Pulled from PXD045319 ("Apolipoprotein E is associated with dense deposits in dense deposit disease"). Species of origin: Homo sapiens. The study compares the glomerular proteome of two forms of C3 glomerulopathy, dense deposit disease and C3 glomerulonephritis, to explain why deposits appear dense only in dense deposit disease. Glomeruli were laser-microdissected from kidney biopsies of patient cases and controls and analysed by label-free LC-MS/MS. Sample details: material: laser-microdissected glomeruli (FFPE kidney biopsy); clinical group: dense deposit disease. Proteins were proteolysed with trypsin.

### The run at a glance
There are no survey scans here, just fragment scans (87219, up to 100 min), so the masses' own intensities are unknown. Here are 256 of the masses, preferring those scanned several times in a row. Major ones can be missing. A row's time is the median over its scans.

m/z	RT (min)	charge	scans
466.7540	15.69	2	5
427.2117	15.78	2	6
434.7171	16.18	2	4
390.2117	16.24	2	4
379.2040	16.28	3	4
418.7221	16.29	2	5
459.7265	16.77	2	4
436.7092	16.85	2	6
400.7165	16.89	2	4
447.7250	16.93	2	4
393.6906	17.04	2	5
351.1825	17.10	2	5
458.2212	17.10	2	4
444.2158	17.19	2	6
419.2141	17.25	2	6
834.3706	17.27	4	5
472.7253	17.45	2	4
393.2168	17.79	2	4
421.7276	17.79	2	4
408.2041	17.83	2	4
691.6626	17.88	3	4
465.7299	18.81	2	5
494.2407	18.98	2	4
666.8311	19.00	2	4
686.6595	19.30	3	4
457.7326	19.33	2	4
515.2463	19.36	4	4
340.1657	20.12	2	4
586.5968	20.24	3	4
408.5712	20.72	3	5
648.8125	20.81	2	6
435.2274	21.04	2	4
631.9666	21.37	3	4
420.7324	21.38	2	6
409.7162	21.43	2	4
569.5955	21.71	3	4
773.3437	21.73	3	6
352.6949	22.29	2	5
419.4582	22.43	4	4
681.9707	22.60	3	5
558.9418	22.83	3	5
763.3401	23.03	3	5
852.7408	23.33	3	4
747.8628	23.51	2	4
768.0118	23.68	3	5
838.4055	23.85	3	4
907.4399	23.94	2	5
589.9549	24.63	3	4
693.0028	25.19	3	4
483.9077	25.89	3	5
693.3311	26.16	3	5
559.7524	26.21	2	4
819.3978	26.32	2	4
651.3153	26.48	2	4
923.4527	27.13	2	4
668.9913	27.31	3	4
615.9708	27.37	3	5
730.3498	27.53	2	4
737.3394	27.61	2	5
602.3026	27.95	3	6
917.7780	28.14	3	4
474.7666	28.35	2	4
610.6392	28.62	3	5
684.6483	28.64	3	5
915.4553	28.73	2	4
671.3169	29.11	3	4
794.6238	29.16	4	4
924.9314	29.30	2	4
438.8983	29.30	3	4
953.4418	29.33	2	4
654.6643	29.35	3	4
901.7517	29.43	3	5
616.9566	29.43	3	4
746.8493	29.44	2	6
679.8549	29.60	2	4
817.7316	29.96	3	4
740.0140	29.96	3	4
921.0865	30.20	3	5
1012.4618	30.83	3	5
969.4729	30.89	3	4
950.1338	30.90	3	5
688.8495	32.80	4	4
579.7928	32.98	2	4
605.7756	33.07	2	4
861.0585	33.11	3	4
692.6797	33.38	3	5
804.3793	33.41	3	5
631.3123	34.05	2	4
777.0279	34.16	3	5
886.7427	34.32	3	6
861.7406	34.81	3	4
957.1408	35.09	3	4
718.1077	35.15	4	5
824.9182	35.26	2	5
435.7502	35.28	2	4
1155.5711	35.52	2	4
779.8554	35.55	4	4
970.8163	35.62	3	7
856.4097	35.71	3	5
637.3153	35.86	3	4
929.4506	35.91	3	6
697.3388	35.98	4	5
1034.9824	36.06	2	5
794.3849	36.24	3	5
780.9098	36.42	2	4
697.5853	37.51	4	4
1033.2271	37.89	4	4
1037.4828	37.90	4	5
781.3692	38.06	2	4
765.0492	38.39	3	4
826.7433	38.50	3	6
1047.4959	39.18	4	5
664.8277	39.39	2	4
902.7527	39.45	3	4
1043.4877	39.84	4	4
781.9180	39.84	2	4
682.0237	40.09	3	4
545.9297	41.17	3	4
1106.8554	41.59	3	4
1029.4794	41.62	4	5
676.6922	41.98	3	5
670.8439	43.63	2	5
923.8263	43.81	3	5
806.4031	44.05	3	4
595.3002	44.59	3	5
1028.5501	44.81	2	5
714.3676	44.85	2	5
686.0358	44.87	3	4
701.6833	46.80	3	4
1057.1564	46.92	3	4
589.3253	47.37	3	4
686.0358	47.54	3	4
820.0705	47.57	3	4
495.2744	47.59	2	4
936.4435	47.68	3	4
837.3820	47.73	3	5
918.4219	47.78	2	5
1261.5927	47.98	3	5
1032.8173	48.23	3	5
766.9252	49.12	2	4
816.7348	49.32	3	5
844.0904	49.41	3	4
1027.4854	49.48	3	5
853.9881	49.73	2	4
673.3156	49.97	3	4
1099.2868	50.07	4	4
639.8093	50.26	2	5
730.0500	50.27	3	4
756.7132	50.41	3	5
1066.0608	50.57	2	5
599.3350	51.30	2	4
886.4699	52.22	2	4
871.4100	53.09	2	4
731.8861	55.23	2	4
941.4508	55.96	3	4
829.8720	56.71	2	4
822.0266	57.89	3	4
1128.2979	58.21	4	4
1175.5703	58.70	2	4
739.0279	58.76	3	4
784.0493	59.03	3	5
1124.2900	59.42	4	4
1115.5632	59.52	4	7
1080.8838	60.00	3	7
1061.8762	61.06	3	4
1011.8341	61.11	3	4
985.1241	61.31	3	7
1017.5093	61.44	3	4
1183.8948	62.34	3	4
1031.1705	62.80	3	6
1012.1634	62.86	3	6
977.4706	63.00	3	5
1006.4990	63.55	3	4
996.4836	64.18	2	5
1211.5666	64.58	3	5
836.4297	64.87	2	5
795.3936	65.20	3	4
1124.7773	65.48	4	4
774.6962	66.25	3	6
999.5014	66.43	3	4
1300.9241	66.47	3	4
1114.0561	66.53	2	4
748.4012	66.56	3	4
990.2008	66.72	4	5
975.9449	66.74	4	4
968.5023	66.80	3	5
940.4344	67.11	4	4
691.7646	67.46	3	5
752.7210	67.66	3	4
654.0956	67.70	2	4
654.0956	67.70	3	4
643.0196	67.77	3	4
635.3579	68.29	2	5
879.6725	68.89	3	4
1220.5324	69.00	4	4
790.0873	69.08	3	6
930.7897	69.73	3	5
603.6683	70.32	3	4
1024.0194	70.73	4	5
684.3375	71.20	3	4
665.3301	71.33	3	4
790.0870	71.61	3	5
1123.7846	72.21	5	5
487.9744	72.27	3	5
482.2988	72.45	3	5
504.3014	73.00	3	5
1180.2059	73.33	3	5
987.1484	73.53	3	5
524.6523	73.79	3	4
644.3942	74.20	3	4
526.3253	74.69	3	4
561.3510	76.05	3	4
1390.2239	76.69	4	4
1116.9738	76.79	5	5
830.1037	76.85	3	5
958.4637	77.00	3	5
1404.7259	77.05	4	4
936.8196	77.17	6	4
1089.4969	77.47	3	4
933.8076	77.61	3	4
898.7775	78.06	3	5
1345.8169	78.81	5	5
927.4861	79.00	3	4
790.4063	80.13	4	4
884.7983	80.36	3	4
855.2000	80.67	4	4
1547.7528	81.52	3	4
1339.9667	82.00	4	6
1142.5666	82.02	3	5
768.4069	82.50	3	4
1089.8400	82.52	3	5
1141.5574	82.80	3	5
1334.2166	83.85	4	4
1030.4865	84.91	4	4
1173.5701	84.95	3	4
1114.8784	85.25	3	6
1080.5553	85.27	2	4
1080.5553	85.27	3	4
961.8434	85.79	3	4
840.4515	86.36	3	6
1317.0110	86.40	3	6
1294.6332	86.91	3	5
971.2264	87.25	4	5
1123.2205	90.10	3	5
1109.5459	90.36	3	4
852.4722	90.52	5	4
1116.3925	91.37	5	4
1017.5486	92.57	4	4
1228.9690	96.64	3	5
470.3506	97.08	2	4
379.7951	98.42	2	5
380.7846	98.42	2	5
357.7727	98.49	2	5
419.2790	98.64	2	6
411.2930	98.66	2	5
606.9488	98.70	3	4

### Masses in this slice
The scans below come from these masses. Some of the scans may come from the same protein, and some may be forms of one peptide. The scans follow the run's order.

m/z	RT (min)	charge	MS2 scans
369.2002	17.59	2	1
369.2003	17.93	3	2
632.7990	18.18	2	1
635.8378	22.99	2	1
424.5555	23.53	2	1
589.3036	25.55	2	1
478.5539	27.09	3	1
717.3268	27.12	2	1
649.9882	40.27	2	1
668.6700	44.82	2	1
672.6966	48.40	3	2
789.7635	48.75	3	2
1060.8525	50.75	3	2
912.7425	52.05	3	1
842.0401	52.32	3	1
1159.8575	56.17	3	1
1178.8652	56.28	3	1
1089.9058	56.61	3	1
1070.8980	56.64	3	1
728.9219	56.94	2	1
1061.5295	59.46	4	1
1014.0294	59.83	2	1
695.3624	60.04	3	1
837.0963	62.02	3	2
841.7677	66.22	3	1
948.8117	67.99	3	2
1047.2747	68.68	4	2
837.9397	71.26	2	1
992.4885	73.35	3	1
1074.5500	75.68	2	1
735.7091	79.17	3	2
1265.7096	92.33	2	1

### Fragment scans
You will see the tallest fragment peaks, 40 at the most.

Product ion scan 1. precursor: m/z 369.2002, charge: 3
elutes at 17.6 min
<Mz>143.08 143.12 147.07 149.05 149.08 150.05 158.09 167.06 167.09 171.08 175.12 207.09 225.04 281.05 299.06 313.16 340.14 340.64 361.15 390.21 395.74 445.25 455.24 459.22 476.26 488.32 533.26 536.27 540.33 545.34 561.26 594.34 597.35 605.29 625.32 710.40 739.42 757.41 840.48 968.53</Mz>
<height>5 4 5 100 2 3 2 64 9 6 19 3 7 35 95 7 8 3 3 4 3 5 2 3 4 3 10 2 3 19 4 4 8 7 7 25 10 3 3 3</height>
Leading candidate: HQTH[Carbamidomethyl]GSLLR (prob. 40%) / another sequence or form (prob. 60%)
From: Basement membrane-specific heparan sulfate proteoglycan core protein (HSPG2, P98160), if the peptide is right
Ions assigned: 545.34 = y5 | 175.12 = y1 | 739.42 = y6 | 533.26 = a4 | 476.26 = y8-NH3 2+ | 561.26 = b4 | 488.32 = y4 | 840.48 = y7 | 968.53 = y8 | 158.09 = y1-NH3

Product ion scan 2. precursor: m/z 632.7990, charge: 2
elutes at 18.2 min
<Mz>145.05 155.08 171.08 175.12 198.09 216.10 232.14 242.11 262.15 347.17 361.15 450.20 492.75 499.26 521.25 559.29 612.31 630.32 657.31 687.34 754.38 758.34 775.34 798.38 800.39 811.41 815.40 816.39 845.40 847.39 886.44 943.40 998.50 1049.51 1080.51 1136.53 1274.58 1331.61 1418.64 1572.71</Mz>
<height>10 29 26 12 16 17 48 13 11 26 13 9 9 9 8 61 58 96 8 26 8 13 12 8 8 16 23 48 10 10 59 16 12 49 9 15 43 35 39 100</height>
Leading candidate: [Carbamidomethyl]-ASYAQQPAESR (prob. 80%) / another sequence or form (prob. 20%)
From: Basement membrane-specific heparan sulfate proteoglycan core protein (HSPG2, P98160), if the peptide is right
Ions assigned: 559.29 = y5 | 886.44 = y8 | 1049.51 = y9 | 687.34 = y6 | 815.40 = y7 | 216.10 = b2 | 198.09 = b2-H2O | 1136.53 = y10 | 361.15 = b3-H2O | 175.12 = y1 | 262.15 = y2 | 450.20 = b4 | 798.38 = y7-NH3

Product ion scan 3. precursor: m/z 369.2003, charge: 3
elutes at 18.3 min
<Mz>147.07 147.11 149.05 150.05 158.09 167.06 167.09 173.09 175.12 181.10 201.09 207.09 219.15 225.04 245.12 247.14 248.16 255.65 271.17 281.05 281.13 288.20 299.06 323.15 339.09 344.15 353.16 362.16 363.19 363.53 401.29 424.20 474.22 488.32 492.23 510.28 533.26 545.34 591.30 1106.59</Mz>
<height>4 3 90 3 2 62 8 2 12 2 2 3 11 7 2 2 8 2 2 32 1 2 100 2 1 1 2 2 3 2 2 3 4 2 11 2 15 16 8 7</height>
Leading candidate: H[Carbamidomethyl]QTHGSLLR (prob. 20%) / [Carbamidomethyl]-HQTHGSLLR (prob. 20%) / another sequence or form (prob. 60%)
The fragments leave the site open.
From: Basement membrane-specific heparan sulfate proteoglycan core protein (HSPG2, P98160), if the peptide is right
Ions assigned (top candidate): 545.34 = y5 | 175.12 = y1 | 167.09 = a1 | 424.20 = b3 | 488.32 = y4 | 323.15 = b2 | 353.16 = b6 2+ | 288.20 = y2 | 158.09 = y1-NH3 | 271.17 = y2-NH3 | 401.29 = y3 | 344.15 = b6-H2O 2+ | 281.13 = b4 2+

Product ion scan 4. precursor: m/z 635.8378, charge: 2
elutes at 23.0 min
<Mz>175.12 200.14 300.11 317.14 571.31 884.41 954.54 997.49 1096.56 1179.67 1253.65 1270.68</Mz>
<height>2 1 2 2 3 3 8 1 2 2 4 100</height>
Leading candidate: C[Carbamidomethyl]RPVNQEIVR (prob. 90%)
From: Basement membrane-specific heparan sulfate proteoglycan core protein (HSPG2, P98160)
Ions assigned: 1270.68 = precursor | 954.54 = y8 | 884.41 = b7 | 175.12 = y1 | 300.11 = b2-NH3 | 317.14 = b2 | 1096.56 = b9 | 997.49 = b8

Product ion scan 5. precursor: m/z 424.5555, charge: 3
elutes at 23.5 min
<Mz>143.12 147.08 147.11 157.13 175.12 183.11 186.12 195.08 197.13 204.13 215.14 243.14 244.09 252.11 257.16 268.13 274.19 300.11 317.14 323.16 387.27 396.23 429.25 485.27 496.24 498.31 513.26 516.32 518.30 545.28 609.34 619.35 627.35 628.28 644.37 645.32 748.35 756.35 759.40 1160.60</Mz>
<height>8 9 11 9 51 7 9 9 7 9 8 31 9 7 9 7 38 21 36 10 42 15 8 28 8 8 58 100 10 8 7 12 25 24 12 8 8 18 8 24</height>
Leading candidate: C[Carbamidomethyl]RPVN[Deamidated]QEIVR (prob. 99%)
From: Basement membrane-specific heparan sulfate proteoglycan core protein (HSPG2, P98160)
Ions assigned: 516.32 = y4 | 513.26 = b4 | 175.12 = y1 | 387.27 = y3 | 274.19 = y2 | 317.14 = b2 | 627.35 = y5-NH3 | 628.28 = b5 | 300.11 = b2-NH3 | 756.35 = b6 | 644.37 = y5 | 257.16 = y2-NH3 | 244.09 = int N[Deamidated]Q | 759.40 = y6 | 496.24 = b4-NH3 | 498.31 = y4-H2O | 197.13 = int PV

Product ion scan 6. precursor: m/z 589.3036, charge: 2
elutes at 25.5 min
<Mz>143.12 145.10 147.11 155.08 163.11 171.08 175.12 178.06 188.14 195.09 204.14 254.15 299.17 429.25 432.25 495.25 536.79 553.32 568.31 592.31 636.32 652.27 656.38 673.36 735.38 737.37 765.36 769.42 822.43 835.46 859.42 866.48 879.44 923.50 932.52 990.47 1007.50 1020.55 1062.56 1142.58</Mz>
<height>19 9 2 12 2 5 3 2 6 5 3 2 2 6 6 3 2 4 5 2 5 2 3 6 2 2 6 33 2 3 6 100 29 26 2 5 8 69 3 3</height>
Leading candidate: [Carbamidomethyl]-LQGSVTVTC[Carbamidomethyl]R (prob. 90%)
From: Complement factor H-related protein 5 (CFHR5, Q9BXR6)
Ions assigned: 879.44 = y8 | 143.12 = a1 | 1007.50 = y9 | 636.32 = y5 | 990.47 = y9-NH3 | 495.25 = y9-H2O 2+ | 175.12 = y1 | 735.38 = y6 | 299.17 = b2 | 822.43 = y7

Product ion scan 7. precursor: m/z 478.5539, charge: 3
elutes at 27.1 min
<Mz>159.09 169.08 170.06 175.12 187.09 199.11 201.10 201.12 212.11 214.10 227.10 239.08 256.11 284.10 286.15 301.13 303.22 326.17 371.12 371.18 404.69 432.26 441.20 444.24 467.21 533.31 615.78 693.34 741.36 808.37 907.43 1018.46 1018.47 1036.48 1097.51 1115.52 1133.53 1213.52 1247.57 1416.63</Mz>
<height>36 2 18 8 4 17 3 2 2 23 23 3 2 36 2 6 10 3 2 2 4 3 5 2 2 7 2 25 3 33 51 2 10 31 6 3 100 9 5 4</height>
Leading candidate: WNPEVDC[Carbamidomethyl]TEKR (prob. 99%)
From: Complement factor H-related protein 5 (CFHR5, Q9BXR6)
Ions assigned: 1133.53 = y9 | 907.43 = y7 | 284.10 = b2-NH3 | 159.09 = imm(W) | 808.37 = y6 | 1036.48 = y8 | 693.34 = y5 | 227.10 = int PE | 199.11 = int PE-CO | 1018.47 = y8-H2O | 303.22 = y2 | 175.12 = y1 | 533.31 = y4 | 301.13 = b2 | 441.20 = int PEVD | 1247.57 = y10 | 404.69 = y6 2+ | 432.26 = y3 | 326.17 = int PEV | 1115.52 = y9-H2O | 615.78 = y10-NH3 2+ | 212.11 = int NP

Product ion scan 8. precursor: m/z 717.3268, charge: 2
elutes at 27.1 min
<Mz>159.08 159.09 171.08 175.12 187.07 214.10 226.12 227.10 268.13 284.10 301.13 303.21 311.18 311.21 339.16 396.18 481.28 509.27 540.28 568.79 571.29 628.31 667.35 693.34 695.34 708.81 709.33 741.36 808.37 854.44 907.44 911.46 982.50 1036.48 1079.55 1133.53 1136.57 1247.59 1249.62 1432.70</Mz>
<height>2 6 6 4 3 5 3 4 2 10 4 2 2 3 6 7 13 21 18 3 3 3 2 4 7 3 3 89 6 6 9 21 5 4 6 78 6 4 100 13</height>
The same neutral mass as scan 7, at another charge and at about the same time. Shared peaks include that scan's y1, y2, y5, y6, y7, y8, y9 and y10.
Leading candidate: WNPEVDC[Carbamidomethyl]TEKR (prob. 99%)
From: Complement factor H-related protein 5 (CFHR5, Q9BXR6)
Ions assigned: 1133.53 = y9 | 284.10 = b2-NH3 | 907.44 = y7 | 808.37 = y6 | 159.09 = imm(W) | 175.12 = y1 | 693.34 = y5 | 1036.48 = y8 | 301.13 = b2 | 1247.59 = y10 | 708.81 = precursor-NH3 2+ | 303.21 = y2

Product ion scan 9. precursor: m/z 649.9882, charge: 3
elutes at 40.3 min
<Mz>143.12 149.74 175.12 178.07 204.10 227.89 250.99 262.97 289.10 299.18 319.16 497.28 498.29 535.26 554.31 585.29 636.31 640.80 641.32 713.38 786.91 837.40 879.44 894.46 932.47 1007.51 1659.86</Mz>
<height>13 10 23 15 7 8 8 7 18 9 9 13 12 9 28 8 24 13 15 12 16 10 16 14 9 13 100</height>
Against scan 6, this peptide measures about 770.35 Da heavier. Recurring here: that scan's y1, y5, y8 and y9.
Leading candidate: C[Carbamidomethyl]QSFYK[Methyl]LQGSVTVTC[Carbamidomethyl]R (prob. 85%) / another sequence or form (prob. 15%)
From: Complement factor H-related protein 5 (CFHR5, Q9BXR6)
Ions assigned: 1659.86 = y14 | 636.31 = y5 | 175.12 = y1 | 289.10 = b2 | 879.44 = y8 | 786.91 = y13 2+ | 894.46 = y15 2+ | 1007.51 = y9 | 713.38 = y12 2+ | 535.26 = y4

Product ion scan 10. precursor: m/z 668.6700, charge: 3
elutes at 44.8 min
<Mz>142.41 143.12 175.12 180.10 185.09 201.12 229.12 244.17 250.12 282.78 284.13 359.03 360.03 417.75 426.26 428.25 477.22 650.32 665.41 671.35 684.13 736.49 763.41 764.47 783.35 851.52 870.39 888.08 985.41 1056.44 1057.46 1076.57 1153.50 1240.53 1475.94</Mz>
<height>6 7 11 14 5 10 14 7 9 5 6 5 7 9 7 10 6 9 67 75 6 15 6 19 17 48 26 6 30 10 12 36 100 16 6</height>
Leading candidate: [Carbamidomethyl]-LRLPQVSPADSGEYVC[Carbamidomethyl]R (prob. 70%) / another sequence or form (prob. 30%)
From: Basement membrane-specific heparan sulfate proteoglycan core protein (HSPG2, P98160), if the peptide is right
Ions assigned: 1153.50 = y10 | 665.41 = b5 | 851.52 = b7 | 985.41 = y8 | 870.39 = y7 | 764.47 = b6 | 783.35 = y6 | 1240.53 = y11 | 175.12 = y1 | 1056.44 = y9 | 417.75 = b7-NH3 2+ | 143.12 = a1 | 426.26 = b7 2+ | 284.13 = int PAD | 185.09 = int SP

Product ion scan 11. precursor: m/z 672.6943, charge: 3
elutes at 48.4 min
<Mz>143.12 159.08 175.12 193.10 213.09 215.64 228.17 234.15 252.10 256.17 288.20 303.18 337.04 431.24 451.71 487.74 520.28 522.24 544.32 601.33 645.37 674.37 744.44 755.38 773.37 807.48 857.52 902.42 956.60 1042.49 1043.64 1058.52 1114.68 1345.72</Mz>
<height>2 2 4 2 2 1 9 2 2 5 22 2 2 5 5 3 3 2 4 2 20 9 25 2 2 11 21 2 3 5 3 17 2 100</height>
Leading candidate: [Carbamidomethyl]-VVGSSGTQEASVLVTIQQR (prob. 65%) / another sequence or form (prob. 35%)
From: Basement membrane-specific heparan sulfate proteoglycan core protein (HSPG2, P98160), if the peptide is right
Ions assigned: 744.44 = y6 | 857.52 = y7 | 645.37 = y5 | 228.17 = a2 | 256.17 = b2 | 1042.49 = b11-H2O | 431.24 = y3 | 175.12 = y1 | 544.32 = y4 | 956.60 = y8 | 1043.64 = y9 | 303.18 = y2 | 755.38 = b8-H2O | 902.42 = b9 | 1114.68 = y10

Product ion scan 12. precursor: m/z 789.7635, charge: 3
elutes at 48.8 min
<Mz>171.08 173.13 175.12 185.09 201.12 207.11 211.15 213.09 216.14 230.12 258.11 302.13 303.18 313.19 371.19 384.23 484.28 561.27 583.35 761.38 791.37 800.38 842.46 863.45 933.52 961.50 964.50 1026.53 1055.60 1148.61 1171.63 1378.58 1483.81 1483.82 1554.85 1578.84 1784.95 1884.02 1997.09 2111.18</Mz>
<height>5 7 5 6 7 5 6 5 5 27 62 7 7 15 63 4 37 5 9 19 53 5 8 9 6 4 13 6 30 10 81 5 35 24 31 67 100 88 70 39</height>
Leading candidate: [Carbamidomethyl]-AELLVTEAPSKPITVTVEEQR (prob. 75%) / another sequence or form (prob. 25%)
From: Basement membrane-specific heparan sulfate proteoglycan core protein (HSPG2, P98160), if the peptide is right
Ions assigned: 1784.95 = y16 | 1884.02 = y17 | 1171.63 = y10 | 1997.09 = y18 | 371.19 = b3 | 258.11 = b2 | 484.28 = b4 | 1483.81 = y13 | 1554.85 = y14 | 1055.60 = y19 2+ | 230.12 = a2 | 761.38 = y6 | 313.19 = int PSK | 583.35 = b5 | 842.46 = y15 2+ | 302.13 = int TEA | 173.13 = int VT-CO | 201.12 = int VT | 303.18 = y2 | 211.15 = int PI | 185.09 = int PS | 933.52 = y17-H2O 2+ | 561.27 = y4 | 216.14 = int SK | 175.12 = y1 | 384.23 = int APSK | 961.50 = y8

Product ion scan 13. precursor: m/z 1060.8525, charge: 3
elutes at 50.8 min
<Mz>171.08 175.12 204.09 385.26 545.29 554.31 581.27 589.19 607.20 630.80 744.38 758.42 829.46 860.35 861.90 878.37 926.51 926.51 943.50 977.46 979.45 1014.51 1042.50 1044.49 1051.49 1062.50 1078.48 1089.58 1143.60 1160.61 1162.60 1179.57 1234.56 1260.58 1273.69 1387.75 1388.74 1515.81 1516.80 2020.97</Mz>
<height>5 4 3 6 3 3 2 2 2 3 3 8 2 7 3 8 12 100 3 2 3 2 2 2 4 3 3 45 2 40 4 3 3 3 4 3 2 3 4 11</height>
Leading candidate: ASN[Deamidated]GM[Oxidation]EASITVTVTGTQGANLAYPAGSTQPIR (prob. 80%) / another sequence or form (prob. 20%)
From: Basement membrane-specific heparan sulfate proteoglycan core protein (HSPG2, P98160), if the peptide is right
Ions assigned: 1089.58 = y10 | 1160.61 = y11 | 926.51 = y9 | 2020.97 = b21 | 758.42 = y7 | 878.37 = b9 | 860.35 = b9-H2O | 385.26 = y3 | 1273.69 = y12 | 1516.80 = y15 M+1 | 175.12 = y1 | 1078.48 = b11 | 1260.58 = b13-H2O | 1515.81 = y15 | 545.29 = y10 2+ | 1387.75 = y13 | 589.19 = b6-H2O | 607.20 = b6 | 829.46 = y8 | 1143.60 = y11-NH3

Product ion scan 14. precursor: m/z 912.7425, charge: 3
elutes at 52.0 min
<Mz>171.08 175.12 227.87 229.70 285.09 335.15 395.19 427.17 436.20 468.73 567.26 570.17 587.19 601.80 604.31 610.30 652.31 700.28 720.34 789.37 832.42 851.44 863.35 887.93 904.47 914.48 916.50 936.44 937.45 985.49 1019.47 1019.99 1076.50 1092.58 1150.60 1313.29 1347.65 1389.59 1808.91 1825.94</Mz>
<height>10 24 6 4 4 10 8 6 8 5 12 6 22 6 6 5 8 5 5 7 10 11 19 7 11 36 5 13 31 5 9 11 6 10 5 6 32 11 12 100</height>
Leading candidate: HQGSELHFPSVQPSDAGVYIC[Trioxidation]TC[Carbamidomethyl]R (prob. 40%) / another sequence or form (prob. 60%)
From: Basement membrane-specific heparan sulfate proteoglycan core protein (HSPG2, P98160), if the peptide is right
Ions assigned: 1347.65 = b12 | 937.45 = b18 2+ | 175.12 = y1 | 587.19 = y4 | 863.35 = y6 | 936.44 = b8 | 1389.59 = y12 | 335.15 = y2 | 436.20 = y3 | 652.31 = b6 | 395.19 = b7 2+ | 887.93 = b17 2+ | 789.37 = b7 | 601.80 = b11-NH3 2+ | 570.17 = y4-NH3 | 610.30 = b11 2+ | 700.28 = y5 | 468.73 = b8 2+

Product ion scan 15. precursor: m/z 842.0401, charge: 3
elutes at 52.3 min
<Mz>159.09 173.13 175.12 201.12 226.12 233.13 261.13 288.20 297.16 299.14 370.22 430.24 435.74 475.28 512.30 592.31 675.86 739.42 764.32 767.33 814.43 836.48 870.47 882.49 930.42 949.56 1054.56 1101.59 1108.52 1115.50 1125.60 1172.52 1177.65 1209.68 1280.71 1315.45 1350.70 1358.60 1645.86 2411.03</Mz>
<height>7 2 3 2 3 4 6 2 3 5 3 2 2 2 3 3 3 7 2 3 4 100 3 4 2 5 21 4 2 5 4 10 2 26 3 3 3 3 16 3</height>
Leading candidate: ISDDFGEC[Carbamidomethyl]C[Carbamidomethyl]C[Carbamidomethyl]APYLPGGLHSIR (prob. 99%)
From: Cornifelin (CNFN, Q9BYD5)
Ions assigned: 836.48 = y8 | 1209.68 = y11 | 739.42 = y7 | 261.13 = int PY | 949.56 = y9 | 233.13 = int PY-CO | 2411.03 = y21 | 1315.45 = b11 | 1280.71 = y12 | 175.12 = y1 | 512.30 = y4 | 370.22 = y7 2+ | 201.12 = b2 | 475.28 = y9 2+ | 764.32 = b7 | 173.13 = a2 | 288.20 = y2

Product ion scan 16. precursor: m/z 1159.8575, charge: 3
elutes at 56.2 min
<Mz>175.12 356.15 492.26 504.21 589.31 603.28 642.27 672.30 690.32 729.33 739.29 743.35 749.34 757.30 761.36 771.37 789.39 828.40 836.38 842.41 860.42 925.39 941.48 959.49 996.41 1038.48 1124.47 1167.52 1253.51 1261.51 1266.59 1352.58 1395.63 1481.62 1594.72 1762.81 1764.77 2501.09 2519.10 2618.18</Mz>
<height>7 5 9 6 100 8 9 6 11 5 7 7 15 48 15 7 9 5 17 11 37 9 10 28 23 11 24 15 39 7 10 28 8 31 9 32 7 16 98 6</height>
Leading candidate: VSGISMDVAVPEETGQDPALEVEQC[Carbamidomethyl]SC[Carbamidomethyl]PPGYR (prob. 99%)
From: Basement membrane-specific heparan sulfate proteoglycan core protein (HSPG2, P98160)
Ions assigned: 589.31 = y5 | 2519.10 = y22 | 1253.51 = y10 | 860.42 = b9 | 1762.81 = y15 | 1481.62 = y12 | 959.49 = b10 | 1352.58 = y11 | 1124.47 = y9 | 996.41 = y8 | 836.38 = y7 | 2501.09 = y22-H2O | 749.34 = y6 | 690.32 = b7 | 842.41 = b9-H2O | 941.48 = b10-H2O | 1594.72 = y13 | 789.39 = b8 | 492.26 = y4 | 642.27 = int PEETGQ | 771.37 = b8-H2O | 175.12 = y1 | 672.30 = b7-H2O | 2618.18 = y23 | 356.15 = int PEE

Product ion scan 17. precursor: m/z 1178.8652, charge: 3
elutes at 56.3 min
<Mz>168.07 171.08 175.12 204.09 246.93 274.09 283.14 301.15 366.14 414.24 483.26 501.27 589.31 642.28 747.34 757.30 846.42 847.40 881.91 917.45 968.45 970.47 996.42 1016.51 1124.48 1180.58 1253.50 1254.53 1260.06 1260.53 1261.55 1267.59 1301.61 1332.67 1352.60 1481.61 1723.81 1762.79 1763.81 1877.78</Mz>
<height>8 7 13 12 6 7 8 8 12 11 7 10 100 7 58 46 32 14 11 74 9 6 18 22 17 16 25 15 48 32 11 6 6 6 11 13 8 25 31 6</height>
Against scan 16, this peptide measures about 57.02 Da heavier. Shared peaks include that scan's y1, y5, y8, y9, y10, y11, y12 and y15. Moved by the same mass: that scan's b7 to 747.34, b8 to 846.42, b9 to 917.45, b10 to 1016.51.
Leading candidate: [Carbamidomethyl]-VSGISMDVAVPEETGQDPALEVEQC[Carbamidomethyl]SC[Carbamidomethyl]PPGYR (prob. 75%) / another sequence or form (prob. 25%)
From: Basement membrane-specific heparan sulfate proteoglycan core protein (HSPG2, P98160), if the peptide is right
Ions assigned: 589.31 = y5 | 917.45 = b9 | 747.34 = b7 | 1260.06 = y22 2+ | 846.42 = b8 | 1762.79 = y15 | 1253.50 = y10 | 1016.51 = b10 | 996.42 = y8 | 1124.48 = y9 | 175.12 = y1 | 1481.61 = y12 | 414.24 = b4 | 1352.60 = y11 | 881.91 = y15 2+ | 501.27 = b5 | 301.15 = b3 | 283.14 = b3-H2O | 483.26 = b5-H2O | 642.28 = int PEETGQ | 1877.78 = y16

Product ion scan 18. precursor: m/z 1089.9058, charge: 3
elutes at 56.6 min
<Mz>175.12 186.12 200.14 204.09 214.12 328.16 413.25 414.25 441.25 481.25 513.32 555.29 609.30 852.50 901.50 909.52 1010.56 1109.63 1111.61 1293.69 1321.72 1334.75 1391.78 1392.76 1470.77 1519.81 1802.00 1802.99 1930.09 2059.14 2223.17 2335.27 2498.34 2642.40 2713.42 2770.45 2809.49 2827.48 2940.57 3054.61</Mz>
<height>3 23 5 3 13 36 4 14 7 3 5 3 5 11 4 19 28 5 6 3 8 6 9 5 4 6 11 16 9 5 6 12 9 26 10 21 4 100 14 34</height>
Leading candidate: [Carbamidomethyl]-GVNIGGAGSYIYEKPLAEGPQVTGPIEVPAAR (prob. 65%) / another sequence or form (prob. 35%)
From: Cysteine-rich protein 2 (CRIP2, P52943), if the peptide is right
Ions assigned: 2827.48 = y28 | 328.16 = b3 | 3054.61 = y30 | 1010.56 = y10 | 2642.40 = y25 | 186.12 = a2 | 2770.45 = y27 | 909.52 = y9 | 414.25 = y4 | 2940.57 = y29 | 214.12 = b2 | 2335.27 = y22 | 1802.00 = y18 | 852.50 = y8 | 2713.42 = y26 | 2498.34 = y23 | 1930.09 = y19 | 1391.78 = y14 | 1321.72 = y25 2+ | 441.25 = b4 | 1111.61 = y21 2+ | 1334.75 = y13 | 609.30 = b7-NH3 | 1109.63 = y11 | 513.32 = y5 | 2059.14 = y20 | 1470.77 = y29 2+ | 413.25 = a4 | 901.50 = y18 2+ | 2809.49 = y28-H2O | 555.29 = b6 | 175.12 = y1 | 481.25 = b5-NH3

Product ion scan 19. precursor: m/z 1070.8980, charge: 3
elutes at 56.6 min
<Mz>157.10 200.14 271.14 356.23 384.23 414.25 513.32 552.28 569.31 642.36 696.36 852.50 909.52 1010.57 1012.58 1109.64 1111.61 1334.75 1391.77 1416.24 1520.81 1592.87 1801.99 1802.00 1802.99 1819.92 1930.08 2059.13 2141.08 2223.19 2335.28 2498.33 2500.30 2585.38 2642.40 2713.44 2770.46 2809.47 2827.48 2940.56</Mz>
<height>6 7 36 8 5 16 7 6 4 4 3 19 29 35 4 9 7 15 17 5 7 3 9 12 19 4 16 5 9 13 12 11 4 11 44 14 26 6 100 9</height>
Leading candidate: GVNIGGAGSYIYEKPLAEGPQVTGPIEVPAAR (prob. 99%)
From: Cysteine-rich protein 2 (CRIP2, P52943)
Ions assigned: 2827.48 = y28 | 2642.40 = y25 | 271.14 = b3 | 1010.57 = y10 | 909.52 = y9 | 2770.46 = y27 | 852.50 = y8 | 1391.77 = y14 | 414.25 = y4 | 1930.08 = y19 | 1334.75 = y13 | 2713.44 = y26 | 2335.28 = y22 | 2498.33 = y23 | 2585.38 = y24 | 1109.64 = y11 | 2940.56 = y29 | 1801.99 = y18 | 356.23 = a4 | 513.32 = y5 | 1520.81 = y15 | 1111.61 = y21 2+ | 2809.47 = y28-H2O | 157.10 = b2 | 552.28 = b7-NH3 | 2059.13 = y20 | 384.23 = b4 | 569.31 = b7 | 642.36 = y6 | 1819.92 = b18

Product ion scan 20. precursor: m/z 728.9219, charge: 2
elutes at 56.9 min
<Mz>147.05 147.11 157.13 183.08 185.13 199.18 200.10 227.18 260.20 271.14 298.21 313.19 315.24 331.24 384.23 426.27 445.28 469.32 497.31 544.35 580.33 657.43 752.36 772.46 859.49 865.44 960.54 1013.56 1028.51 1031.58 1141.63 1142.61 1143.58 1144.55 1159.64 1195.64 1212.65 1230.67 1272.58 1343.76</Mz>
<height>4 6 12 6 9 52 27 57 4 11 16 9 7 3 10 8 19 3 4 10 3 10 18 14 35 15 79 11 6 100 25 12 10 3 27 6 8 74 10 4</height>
Leading candidate: ILAQATSDLVNAIK (prob. 99%)
From: Talin-1 (TLN1, Q9Y490)
Ions assigned: 1031.58 = y10 | 960.54 = y9 | 1230.67 = y12 | 227.18 = b2 | 199.18 = a2 | 859.49 = y8 | 200.10 = int AQ | 1159.64 = y11 | 1141.63 = y11-H2O | 445.28 = y4 | 298.21 = b3 | 772.46 = y7 | 157.13 = int LA-CO | 1142.61 = y11-NH3 | 1013.56 = y10-H2O | 271.14 = int AQA | 657.43 = y6 | 384.23 = int LAQA | 544.35 = y5 | 185.13 = int LA | 313.19 = int LAQ | 426.27 = b4 | 1212.65 = y12-H2O | 147.11 = y1 | 497.31 = b5 | 1343.76 = y13 | 260.20 = y2 | 331.24 = y3 | 580.33 = y11 2+ | 469.32 = a5

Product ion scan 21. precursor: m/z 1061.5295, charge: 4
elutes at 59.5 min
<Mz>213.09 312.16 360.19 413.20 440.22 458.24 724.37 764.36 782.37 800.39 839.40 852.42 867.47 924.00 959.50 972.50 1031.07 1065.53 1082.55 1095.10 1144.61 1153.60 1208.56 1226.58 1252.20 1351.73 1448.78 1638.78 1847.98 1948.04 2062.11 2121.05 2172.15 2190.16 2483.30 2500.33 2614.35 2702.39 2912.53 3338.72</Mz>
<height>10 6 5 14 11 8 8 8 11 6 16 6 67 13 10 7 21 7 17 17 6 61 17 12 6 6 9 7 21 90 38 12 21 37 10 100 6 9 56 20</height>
Leading candidate: not identified

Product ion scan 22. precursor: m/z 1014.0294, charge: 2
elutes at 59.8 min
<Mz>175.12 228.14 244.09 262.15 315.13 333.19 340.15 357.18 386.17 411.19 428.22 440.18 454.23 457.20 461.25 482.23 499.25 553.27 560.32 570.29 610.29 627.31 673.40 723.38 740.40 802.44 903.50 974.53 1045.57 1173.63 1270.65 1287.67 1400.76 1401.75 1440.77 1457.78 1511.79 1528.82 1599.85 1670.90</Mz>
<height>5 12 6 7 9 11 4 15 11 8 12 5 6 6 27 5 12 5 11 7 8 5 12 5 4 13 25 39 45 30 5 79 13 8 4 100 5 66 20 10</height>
Leading candidate: LNEAAAGLNQAATELVQASR (prob. 98%)
From: Talin-1 (TLN1, Q9Y490)
Ions assigned: 1457.78 = y14 | 1287.67 = y12 | 1528.82 = y15 | 1045.57 = y10 | 974.53 = y9 | 1173.63 = y11 | 461.25 = y4 | 903.50 = y8 | 1599.85 = y16 | 357.18 = b3 | 1400.76 = y13 | 802.44 = y7 | 499.25 = b5 | 428.22 = b4 | 228.14 = b2 | 673.40 = y6 | 333.19 = y3 | 560.32 = y5 | 386.17 = int NEAA | 1670.90 = y17 | 315.13 = int NEA | 610.29 = b7-NH3 | 411.19 = b4-NH3 | 262.15 = y2 | 570.29 = b6 | 244.09 = int NE | 553.27 = b6-NH3 | 1270.65 = y12-NH3 | 627.31 = b7 | 482.23 = b5-NH3 | 723.38 = b8-NH3 | 1511.79 = y15-NH3 | 175.12 = y1 | 740.40 = b8 | 340.15 = b3-NH3

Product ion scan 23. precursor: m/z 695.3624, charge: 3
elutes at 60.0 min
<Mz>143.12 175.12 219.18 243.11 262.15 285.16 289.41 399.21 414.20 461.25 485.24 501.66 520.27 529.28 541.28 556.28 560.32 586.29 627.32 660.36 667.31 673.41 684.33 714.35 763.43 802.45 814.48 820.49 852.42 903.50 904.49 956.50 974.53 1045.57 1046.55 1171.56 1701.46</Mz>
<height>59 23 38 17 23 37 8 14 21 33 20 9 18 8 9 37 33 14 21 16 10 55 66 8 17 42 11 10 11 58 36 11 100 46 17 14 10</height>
Relative to scan 22, the neutral mass is about 57.02 Da heavier. Recurring here: scan 22's y2, y4, y5, y6, y7, y8, y9 and y10. Moved by the same mass: that scan's b2 to 285.16, b3 to 414.20, b4 to 485.24, b5 to 556.28, b6 to 627.32.
Leading candidate: [Carbamidomethyl]-LNEAAAGLNQAATELVQASR (prob. 70%) / another sequence or form (prob. 30%)
From: Talin-1 (TLN1, Q9Y490), if the peptide is right
Ions assigned: 974.53 = y9 | 684.33 = b7 | 143.12 = a1 | 903.50 = y8 | 673.41 = y6 | 1045.57 = y10 | 802.45 = y7 | 556.28 = b5 | 285.16 = b2 | 560.32 = y5 | 461.25 = y4 | 262.15 = y2 | 175.12 = y1 | 627.32 = b6 | 414.20 = b3 | 485.24 = b4 | 243.11 = int NQ | 667.31 = b7-NH3

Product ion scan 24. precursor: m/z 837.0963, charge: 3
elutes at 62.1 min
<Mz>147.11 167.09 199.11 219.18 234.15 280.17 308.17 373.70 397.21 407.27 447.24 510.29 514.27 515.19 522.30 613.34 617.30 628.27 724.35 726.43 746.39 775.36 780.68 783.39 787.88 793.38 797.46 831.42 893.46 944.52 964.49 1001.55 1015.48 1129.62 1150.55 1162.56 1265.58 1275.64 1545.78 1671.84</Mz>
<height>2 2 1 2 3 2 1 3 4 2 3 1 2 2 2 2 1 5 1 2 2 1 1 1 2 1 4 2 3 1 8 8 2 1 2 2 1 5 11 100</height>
Leading candidate: [Carbamidomethyl]-HLISTHFAPGDFQGFALVNPQR (prob. 55%) / H[Carbamidomethyl]LISTHFAPGDFQGFALVNPQR (prob. 20%) / another sequence or form (prob. 25%)
The fragments leave the site open.
From: Basement membrane-specific heparan sulfate proteoglycan core protein (HSPG2, P98160), if the peptide is right
Ions assigned (top candidate): 1545.78 = y14 | 964.49 = b8 | 1001.55 = y9 | 797.46 = y7 | 373.70 = b6 2+ | 447.24 = b7 2+ | 893.46 = b7 | 613.34 = y5 | 514.27 = y4 | 726.43 = y6 | 280.17 = a2 | 831.42 = precursor-NH3 3+ | 167.09 = a1 | 746.39 = b6 | 783.39 = b14 2+ | 308.17 = b2 | 617.30 = b11 2+ | 1129.62 = y10 | 944.52 = y8

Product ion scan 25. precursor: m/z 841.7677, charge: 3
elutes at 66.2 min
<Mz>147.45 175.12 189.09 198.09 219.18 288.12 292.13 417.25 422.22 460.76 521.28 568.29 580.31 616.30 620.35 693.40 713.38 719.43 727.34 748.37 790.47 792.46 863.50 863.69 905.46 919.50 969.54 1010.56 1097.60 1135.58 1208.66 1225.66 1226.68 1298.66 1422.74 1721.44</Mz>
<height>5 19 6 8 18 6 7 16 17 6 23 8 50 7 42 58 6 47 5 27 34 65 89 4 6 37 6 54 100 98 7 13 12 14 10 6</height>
Leading candidate: GAVH[Carbamidomethyl]VVVAETDYQSFAVLYLER (prob. 45%) / [Carbamidomethyl]-GAVHVVVAETDYQSFAVLYLER (prob. 20%) / another sequence or form (prob. 35%)
The fragments leave the site open.
From: Complement component C8 gamma chain (C8G, P07360), if the peptide is right
Ions assigned (top candidate): 1097.60 = y9 | 1135.58 = b11 | 863.50 = y7 | 792.46 = y6 | 693.40 = y5 | 1010.56 = y8 | 580.31 = y4 | 719.43 = b7 | 620.35 = b6 | 919.50 = b9 | 790.47 = b8 | 748.37 = b14-H2O 2+ | 521.28 = b5 | 175.12 = y1 | 422.22 = b4 | 417.25 = y3 | 1298.66 = b12 | 1225.66 = y10 | 568.29 = b11 2+ | 292.13 = int YQ

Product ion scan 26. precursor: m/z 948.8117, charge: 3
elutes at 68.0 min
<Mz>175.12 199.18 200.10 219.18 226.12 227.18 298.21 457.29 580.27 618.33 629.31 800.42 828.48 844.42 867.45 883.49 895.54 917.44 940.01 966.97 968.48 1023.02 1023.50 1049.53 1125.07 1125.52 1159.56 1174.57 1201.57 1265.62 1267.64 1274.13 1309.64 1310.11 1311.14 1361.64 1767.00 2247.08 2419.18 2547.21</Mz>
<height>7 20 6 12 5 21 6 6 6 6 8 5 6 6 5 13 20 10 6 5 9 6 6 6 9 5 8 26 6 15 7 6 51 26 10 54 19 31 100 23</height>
Leading candidate: no peptide assigned

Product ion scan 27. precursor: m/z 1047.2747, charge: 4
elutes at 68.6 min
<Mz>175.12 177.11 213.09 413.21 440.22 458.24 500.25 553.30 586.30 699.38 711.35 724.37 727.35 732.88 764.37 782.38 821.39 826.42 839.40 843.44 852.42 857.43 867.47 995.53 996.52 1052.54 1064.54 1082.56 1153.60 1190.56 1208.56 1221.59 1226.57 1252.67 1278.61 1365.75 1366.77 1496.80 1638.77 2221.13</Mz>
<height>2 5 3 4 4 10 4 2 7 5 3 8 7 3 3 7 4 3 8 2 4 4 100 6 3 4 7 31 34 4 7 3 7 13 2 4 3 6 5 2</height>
Leading candidate: YTLSYTAGPQGSPLSDPDVQITGNNIMLVASQPALQGPER (prob. 90%)
From: Basement membrane-specific heparan sulfate proteoglycan core protein (HSPG2, P98160)
Ions assigned: 867.47 = y8 | 1153.60 = y11 | 1082.56 = y10 | 1252.67 = y12 | 458.24 = y4 | 839.40 = b8-H2O | 1208.56 = b12-H2O | 586.30 = y5 | 1226.57 = b12 | 782.38 = b7-H2O | 995.53 = y9 | 1496.80 = y14 | 1638.77 = b16 | 699.38 = y6 | 1365.75 = y13 | 413.21 = int PLSD | 440.22 = int PDVQ | 213.09 = int DP | 711.35 = b6-H2O | 175.12 = y1 | 553.30 = int PDVQI

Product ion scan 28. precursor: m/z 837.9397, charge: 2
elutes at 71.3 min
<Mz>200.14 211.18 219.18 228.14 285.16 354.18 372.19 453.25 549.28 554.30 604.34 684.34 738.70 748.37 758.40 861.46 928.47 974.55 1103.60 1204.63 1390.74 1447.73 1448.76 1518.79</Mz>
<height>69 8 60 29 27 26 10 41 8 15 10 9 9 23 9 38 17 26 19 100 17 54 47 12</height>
Leading candidate: [Carbamidomethyl]-VAGSVTELIQAAEAMK (prob. 85%) / another sequence or form (prob. 15%)
From: Talin-1 (TLN1, Q9Y490)
Ions assigned: 1204.63 = y11 | 200.14 = a2 | 453.25 = b5-H2O | 861.46 = y8 | 228.14 = b2 | 285.16 = b3 | 354.18 = b4-H2O | 974.55 = y9 | 748.37 = y7 | 1103.60 = y10 | 1390.74 = y13 | 554.30 = b6-H2O | 1518.79 = y15 | 372.19 = b4 | 549.28 = y5

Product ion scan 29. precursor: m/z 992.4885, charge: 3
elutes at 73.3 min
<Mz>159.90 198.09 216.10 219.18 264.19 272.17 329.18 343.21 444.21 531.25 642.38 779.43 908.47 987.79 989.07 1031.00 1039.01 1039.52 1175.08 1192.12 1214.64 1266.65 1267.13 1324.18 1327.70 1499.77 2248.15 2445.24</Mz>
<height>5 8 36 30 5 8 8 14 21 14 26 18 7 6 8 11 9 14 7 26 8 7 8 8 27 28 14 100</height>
Leading candidate: [Carbamidomethyl]-TGLDSPTGIDFSDITANSFTVHWIAPR (prob. 40%) / another sequence or form (prob. 60%)
From: Fibronectin (FN1, P02751), if the peptide is right
Ions assigned: 2445.24 = y22 | 216.10 = b2 | 1499.77 = y13 | 1327.70 = y11 | 642.38 = y5 | 444.21 = b4 | 779.43 = y6 | 343.21 = y3 | 1039.52 = y18 2+ M+1 | 531.25 = b5 | 1039.01 = y18 2+ | 198.09 = b2-H2O | 272.17 = y2 | 329.18 = b3 | 1266.65 = y23 2+

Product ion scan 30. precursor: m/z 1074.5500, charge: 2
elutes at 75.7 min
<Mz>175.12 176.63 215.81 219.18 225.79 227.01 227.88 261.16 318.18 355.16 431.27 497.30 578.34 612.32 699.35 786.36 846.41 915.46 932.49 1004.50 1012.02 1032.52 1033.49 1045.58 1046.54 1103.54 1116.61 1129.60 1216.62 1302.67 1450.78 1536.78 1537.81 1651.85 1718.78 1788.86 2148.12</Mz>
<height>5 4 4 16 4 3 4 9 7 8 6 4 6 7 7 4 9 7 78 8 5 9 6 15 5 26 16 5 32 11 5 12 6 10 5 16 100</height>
Leading candidate: FLVHDSFWALPEQFLGNK (prob. 99%)
From: Basement membrane-specific heparan sulfate proteoglycan core protein (HSPG2, P98160)
Ions assigned: 932.49 = y8 | 1216.62 = b10 | 1103.54 = b9 | 1788.86 = y15 | 1116.61 = y10 | 1045.58 = y9 | 1536.78 = y13 | 1302.67 = y11 | 261.16 = b2 | 846.41 = b7 | 355.16 = int PEQ | 318.18 = y3 | 699.35 = b6 | 612.32 = b5 | 915.46 = y8-NH3 | 578.34 = y5 | 431.27 = y4 | 497.30 = b4

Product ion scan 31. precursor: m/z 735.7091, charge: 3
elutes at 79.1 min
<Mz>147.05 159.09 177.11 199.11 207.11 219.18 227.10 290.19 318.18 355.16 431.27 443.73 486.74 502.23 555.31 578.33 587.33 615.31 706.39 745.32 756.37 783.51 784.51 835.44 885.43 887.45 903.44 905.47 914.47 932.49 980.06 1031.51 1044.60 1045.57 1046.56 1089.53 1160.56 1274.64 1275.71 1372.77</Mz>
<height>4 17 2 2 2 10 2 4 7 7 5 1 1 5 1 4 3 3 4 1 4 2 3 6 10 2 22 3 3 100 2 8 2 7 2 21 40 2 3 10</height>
Relative to scan 30, this peptide measures about 57.02 Da heavier. The peaks in common include that scan's y4, y5, y8 and y9. Moved by the same mass: that scan's b2 to 318.18, b6 to 756.37, b7 to 903.44, b9 to 1160.56.
Leading candidate: [Carbamidomethyl]-FLVHDSFWALPEQFLGNK (prob. 50%) / FLVH[Carbamidomethyl]DSFWALPEQFLGNK (prob. 15%) / another sequence or form (prob. 35%)
The fragments leave the site open.
From: Basement membrane-specific heparan sulfate proteoglycan core protein (HSPG2, P98160), if the peptide is right
Ions assigned (top candidate): 932.49 = y8 | 1160.56 = b9 | 903.44 = b7 | 1089.53 = b8 | 159.09 = imm(W) | 885.43 = b7-H2O | 355.16 = int PEQ | 318.18 = b2 | 1045.57 = y9 | 835.44 = y7 | 502.23 = int PEQF | 431.27 = y4 | 290.19 = a2 | 578.33 = y5 | 706.39 = y6 | 756.37 = b6 | 199.11 = int PE-CO | 227.10 = int PE

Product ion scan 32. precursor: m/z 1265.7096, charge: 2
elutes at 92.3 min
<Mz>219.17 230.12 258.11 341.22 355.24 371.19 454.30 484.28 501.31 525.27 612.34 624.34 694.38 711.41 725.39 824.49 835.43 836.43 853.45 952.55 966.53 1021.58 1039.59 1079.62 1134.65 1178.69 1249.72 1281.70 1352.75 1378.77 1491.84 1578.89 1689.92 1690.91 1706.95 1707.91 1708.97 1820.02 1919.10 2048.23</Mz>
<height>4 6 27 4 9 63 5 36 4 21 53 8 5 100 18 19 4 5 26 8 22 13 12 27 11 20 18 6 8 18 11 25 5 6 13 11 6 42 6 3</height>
Leading candidate: [Carbamidomethyl]-AELLQVLQSLEAVLIQTVYNTK (prob. 75%) / another sequence or form (prob. 25%)
From: Basement membrane-specific heparan sulfate proteoglycan core protein (HSPG2, P98160), if the peptide is right
Ions assigned: 711.41 = b6 | 371.19 = b3 | 612.34 = b5 | 1820.02 = y16 | 484.28 = b4 | 258.11 = b2 | 1079.62 = y9 | 853.45 = y7 | 1578.89 = y14 | 966.53 = y8 | 525.27 = y4 | 1178.69 = y10 | 824.49 = b7 | 1249.72 = y11 | 725.39 = y6 | 1378.77 = y12 | 1706.95 = y15 | 1021.58 = b9-H2O | 1039.59 = b9 | 1491.84 = y13 | 1134.65 = b10-H2O | 355.24 = int LLQ | 624.34 = y5 | 1352.75 = b12 | 952.55 = b8 | 1919.10 = y17 | 1281.70 = b11 | 230.12 = a2 | 694.38 = b6-NH3 | 454.30 = int LLQV | 836.43 = y7-H2O M+1 | 1689.92 = y15-NH3 | 835.43 = y7-H2O | 341.22 = int LQV

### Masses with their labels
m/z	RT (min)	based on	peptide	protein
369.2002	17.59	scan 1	HQTH[Carbamidomethyl]GSLLR (only a guess)	HSPG2, if the peptide is right
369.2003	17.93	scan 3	H[Carbamidomethyl]QTHGSLLR (only a guess)	HSPG2, if the peptide is right
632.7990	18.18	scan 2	[Carbamidomethyl]-ASYAQQPAESR (uncertain)	HSPG2, if the peptide is right
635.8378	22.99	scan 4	C[Carbamidomethyl]RPVNQEIVR	HSPG2
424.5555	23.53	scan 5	C[Carbamidomethyl]RPVN[Deamidated]QEIVR	HSPG2
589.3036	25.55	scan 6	[Carbamidomethyl]-LQGSVTVTC[Carbamidomethyl]R	CFHR5
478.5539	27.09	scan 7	WNPEVDC[Carbamidomethyl]TEKR	CFHR5
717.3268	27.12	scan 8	WNPEVDC[Carbamidomethyl]TEKR	CFHR5
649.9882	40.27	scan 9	C[Carbamidomethyl]QSFYK[Methyl]LQGSVTVTC[Carbamidomethyl]R	CFHR5
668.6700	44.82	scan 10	[Carbamidomethyl]-LRLPQVSPADSGEYVC[Carbamidomethyl]R (uncertain)	HSPG2, if the peptide is right
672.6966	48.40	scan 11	[Carbamidomethyl]-VVGSSGTQEASVLVTIQQR (uncertain)	HSPG2, if the peptide is right
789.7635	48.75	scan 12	[Carbamidomethyl]-AELLVTEAPSKPITVTVEEQR (uncertain)	HSPG2, if the peptide is right
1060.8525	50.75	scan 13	ASN[Deamidated]GM[Oxidation]EASITVTVTGTQGANLAYPAGSTQPIR (uncertain)	HSPG2, if the peptide is right
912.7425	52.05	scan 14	HQGSELHFPSVQPSDAGVYIC[Trioxidation]TC[Carbamidomethyl]R (only a guess)	HSPG2, if the peptide is right
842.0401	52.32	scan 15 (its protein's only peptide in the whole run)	ISDDFGEC[Carbamidomethyl]C[Carbamidomethyl]C[Carbamidomethyl]APYLPGGLHSIR	CNFN (rests on one peptide)
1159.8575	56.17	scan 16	VSGISMDVAVPEETGQDPALEVEQC[Carbamidomethyl]SC[Carbamidomethyl]PPGYR	HSPG2
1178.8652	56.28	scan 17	[Carbamidomethyl]-VSGISMDVAVPEETGQDPALEVEQC[Carbamidomethyl]SC[Carbamidomethyl]PPGYR (uncertain)	HSPG2, if the peptide is right
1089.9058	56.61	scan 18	[Carbamidomethyl]-GVNIGGAGSYIYEKPLAEGPQVTGPIEVPAAR (uncertain)	CRIP2, if the peptide is right
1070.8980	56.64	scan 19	GVNIGGAGSYIYEKPLAEGPQVTGPIEVPAAR	CRIP2
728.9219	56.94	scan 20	ILAQATSDLVNAIK	TLN1
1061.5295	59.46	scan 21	not assigned	-
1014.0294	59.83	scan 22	LNEAAAGLNQAATELVQASR	TLN1
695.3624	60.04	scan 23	[Carbamidomethyl]-LNEAAAGLNQAATELVQASR (uncertain)	TLN1, if the peptide is right
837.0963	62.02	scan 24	[Carbamidomethyl]-HLISTHFAPGDFQGFALVNPQR (uncertain)	HSPG2, if the peptide is right
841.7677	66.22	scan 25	GAVH[Carbamidomethyl]VVVAETDYQSFAVLYLER (only a guess)	C8G, if the peptide is right
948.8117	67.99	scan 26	not assigned	-
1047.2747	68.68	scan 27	YTLSYTAGPQGSPLSDPDVQITGNNIMLVASQPALQGPER	HSPG2
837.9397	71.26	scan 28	[Carbamidomethyl]-VAGSVTELIQAAEAMK	TLN1
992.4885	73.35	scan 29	[Carbamidomethyl]-TGLDSPTGIDFSDITANSFTVHWIAPR (only a guess)	FN1, if the peptide is right
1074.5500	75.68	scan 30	FLVHDSFWALPEQFLGNK	HSPG2
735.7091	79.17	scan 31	[Carbamidomethyl]-FLVHDSFWALPEQFLGNK (uncertain)	HSPG2, if the peptide is right
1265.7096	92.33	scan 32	[Carbamidomethyl]-AELLQVLQSLEAVLIQTVYNTK (uncertain)	HSPG2, if the peptide is right

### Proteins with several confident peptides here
- Scans 4, 5, 16, 27 and 30: 4 peptides of Basement membrane-specific heparan sulfate proteoglycan core protein (HSPG2, P98160). These scans cover residues 589-606, 869-878, 1102-1133 and 1417-1456 of its 4391 residues. Scans 1, 2, 3, 10, 11, 12, 13, 14, 17, 24, 31 and 32 may belong here too.
- Scans 6, 7, 8 and 9: 3 peptides of Complement factor H-related protein 5 (CFHR5, Q9BXR6). These scans cover residues 375-385 and 478-493 of its 569 residues.
- Scans 20, 22 and 28: 3 peptides of Talin-1 (TLN1, Q9Y490). These scans cover residues 828-841, 1242-1261 and 2276-2291 of its 2541 residues. Scan 23 may belong here too.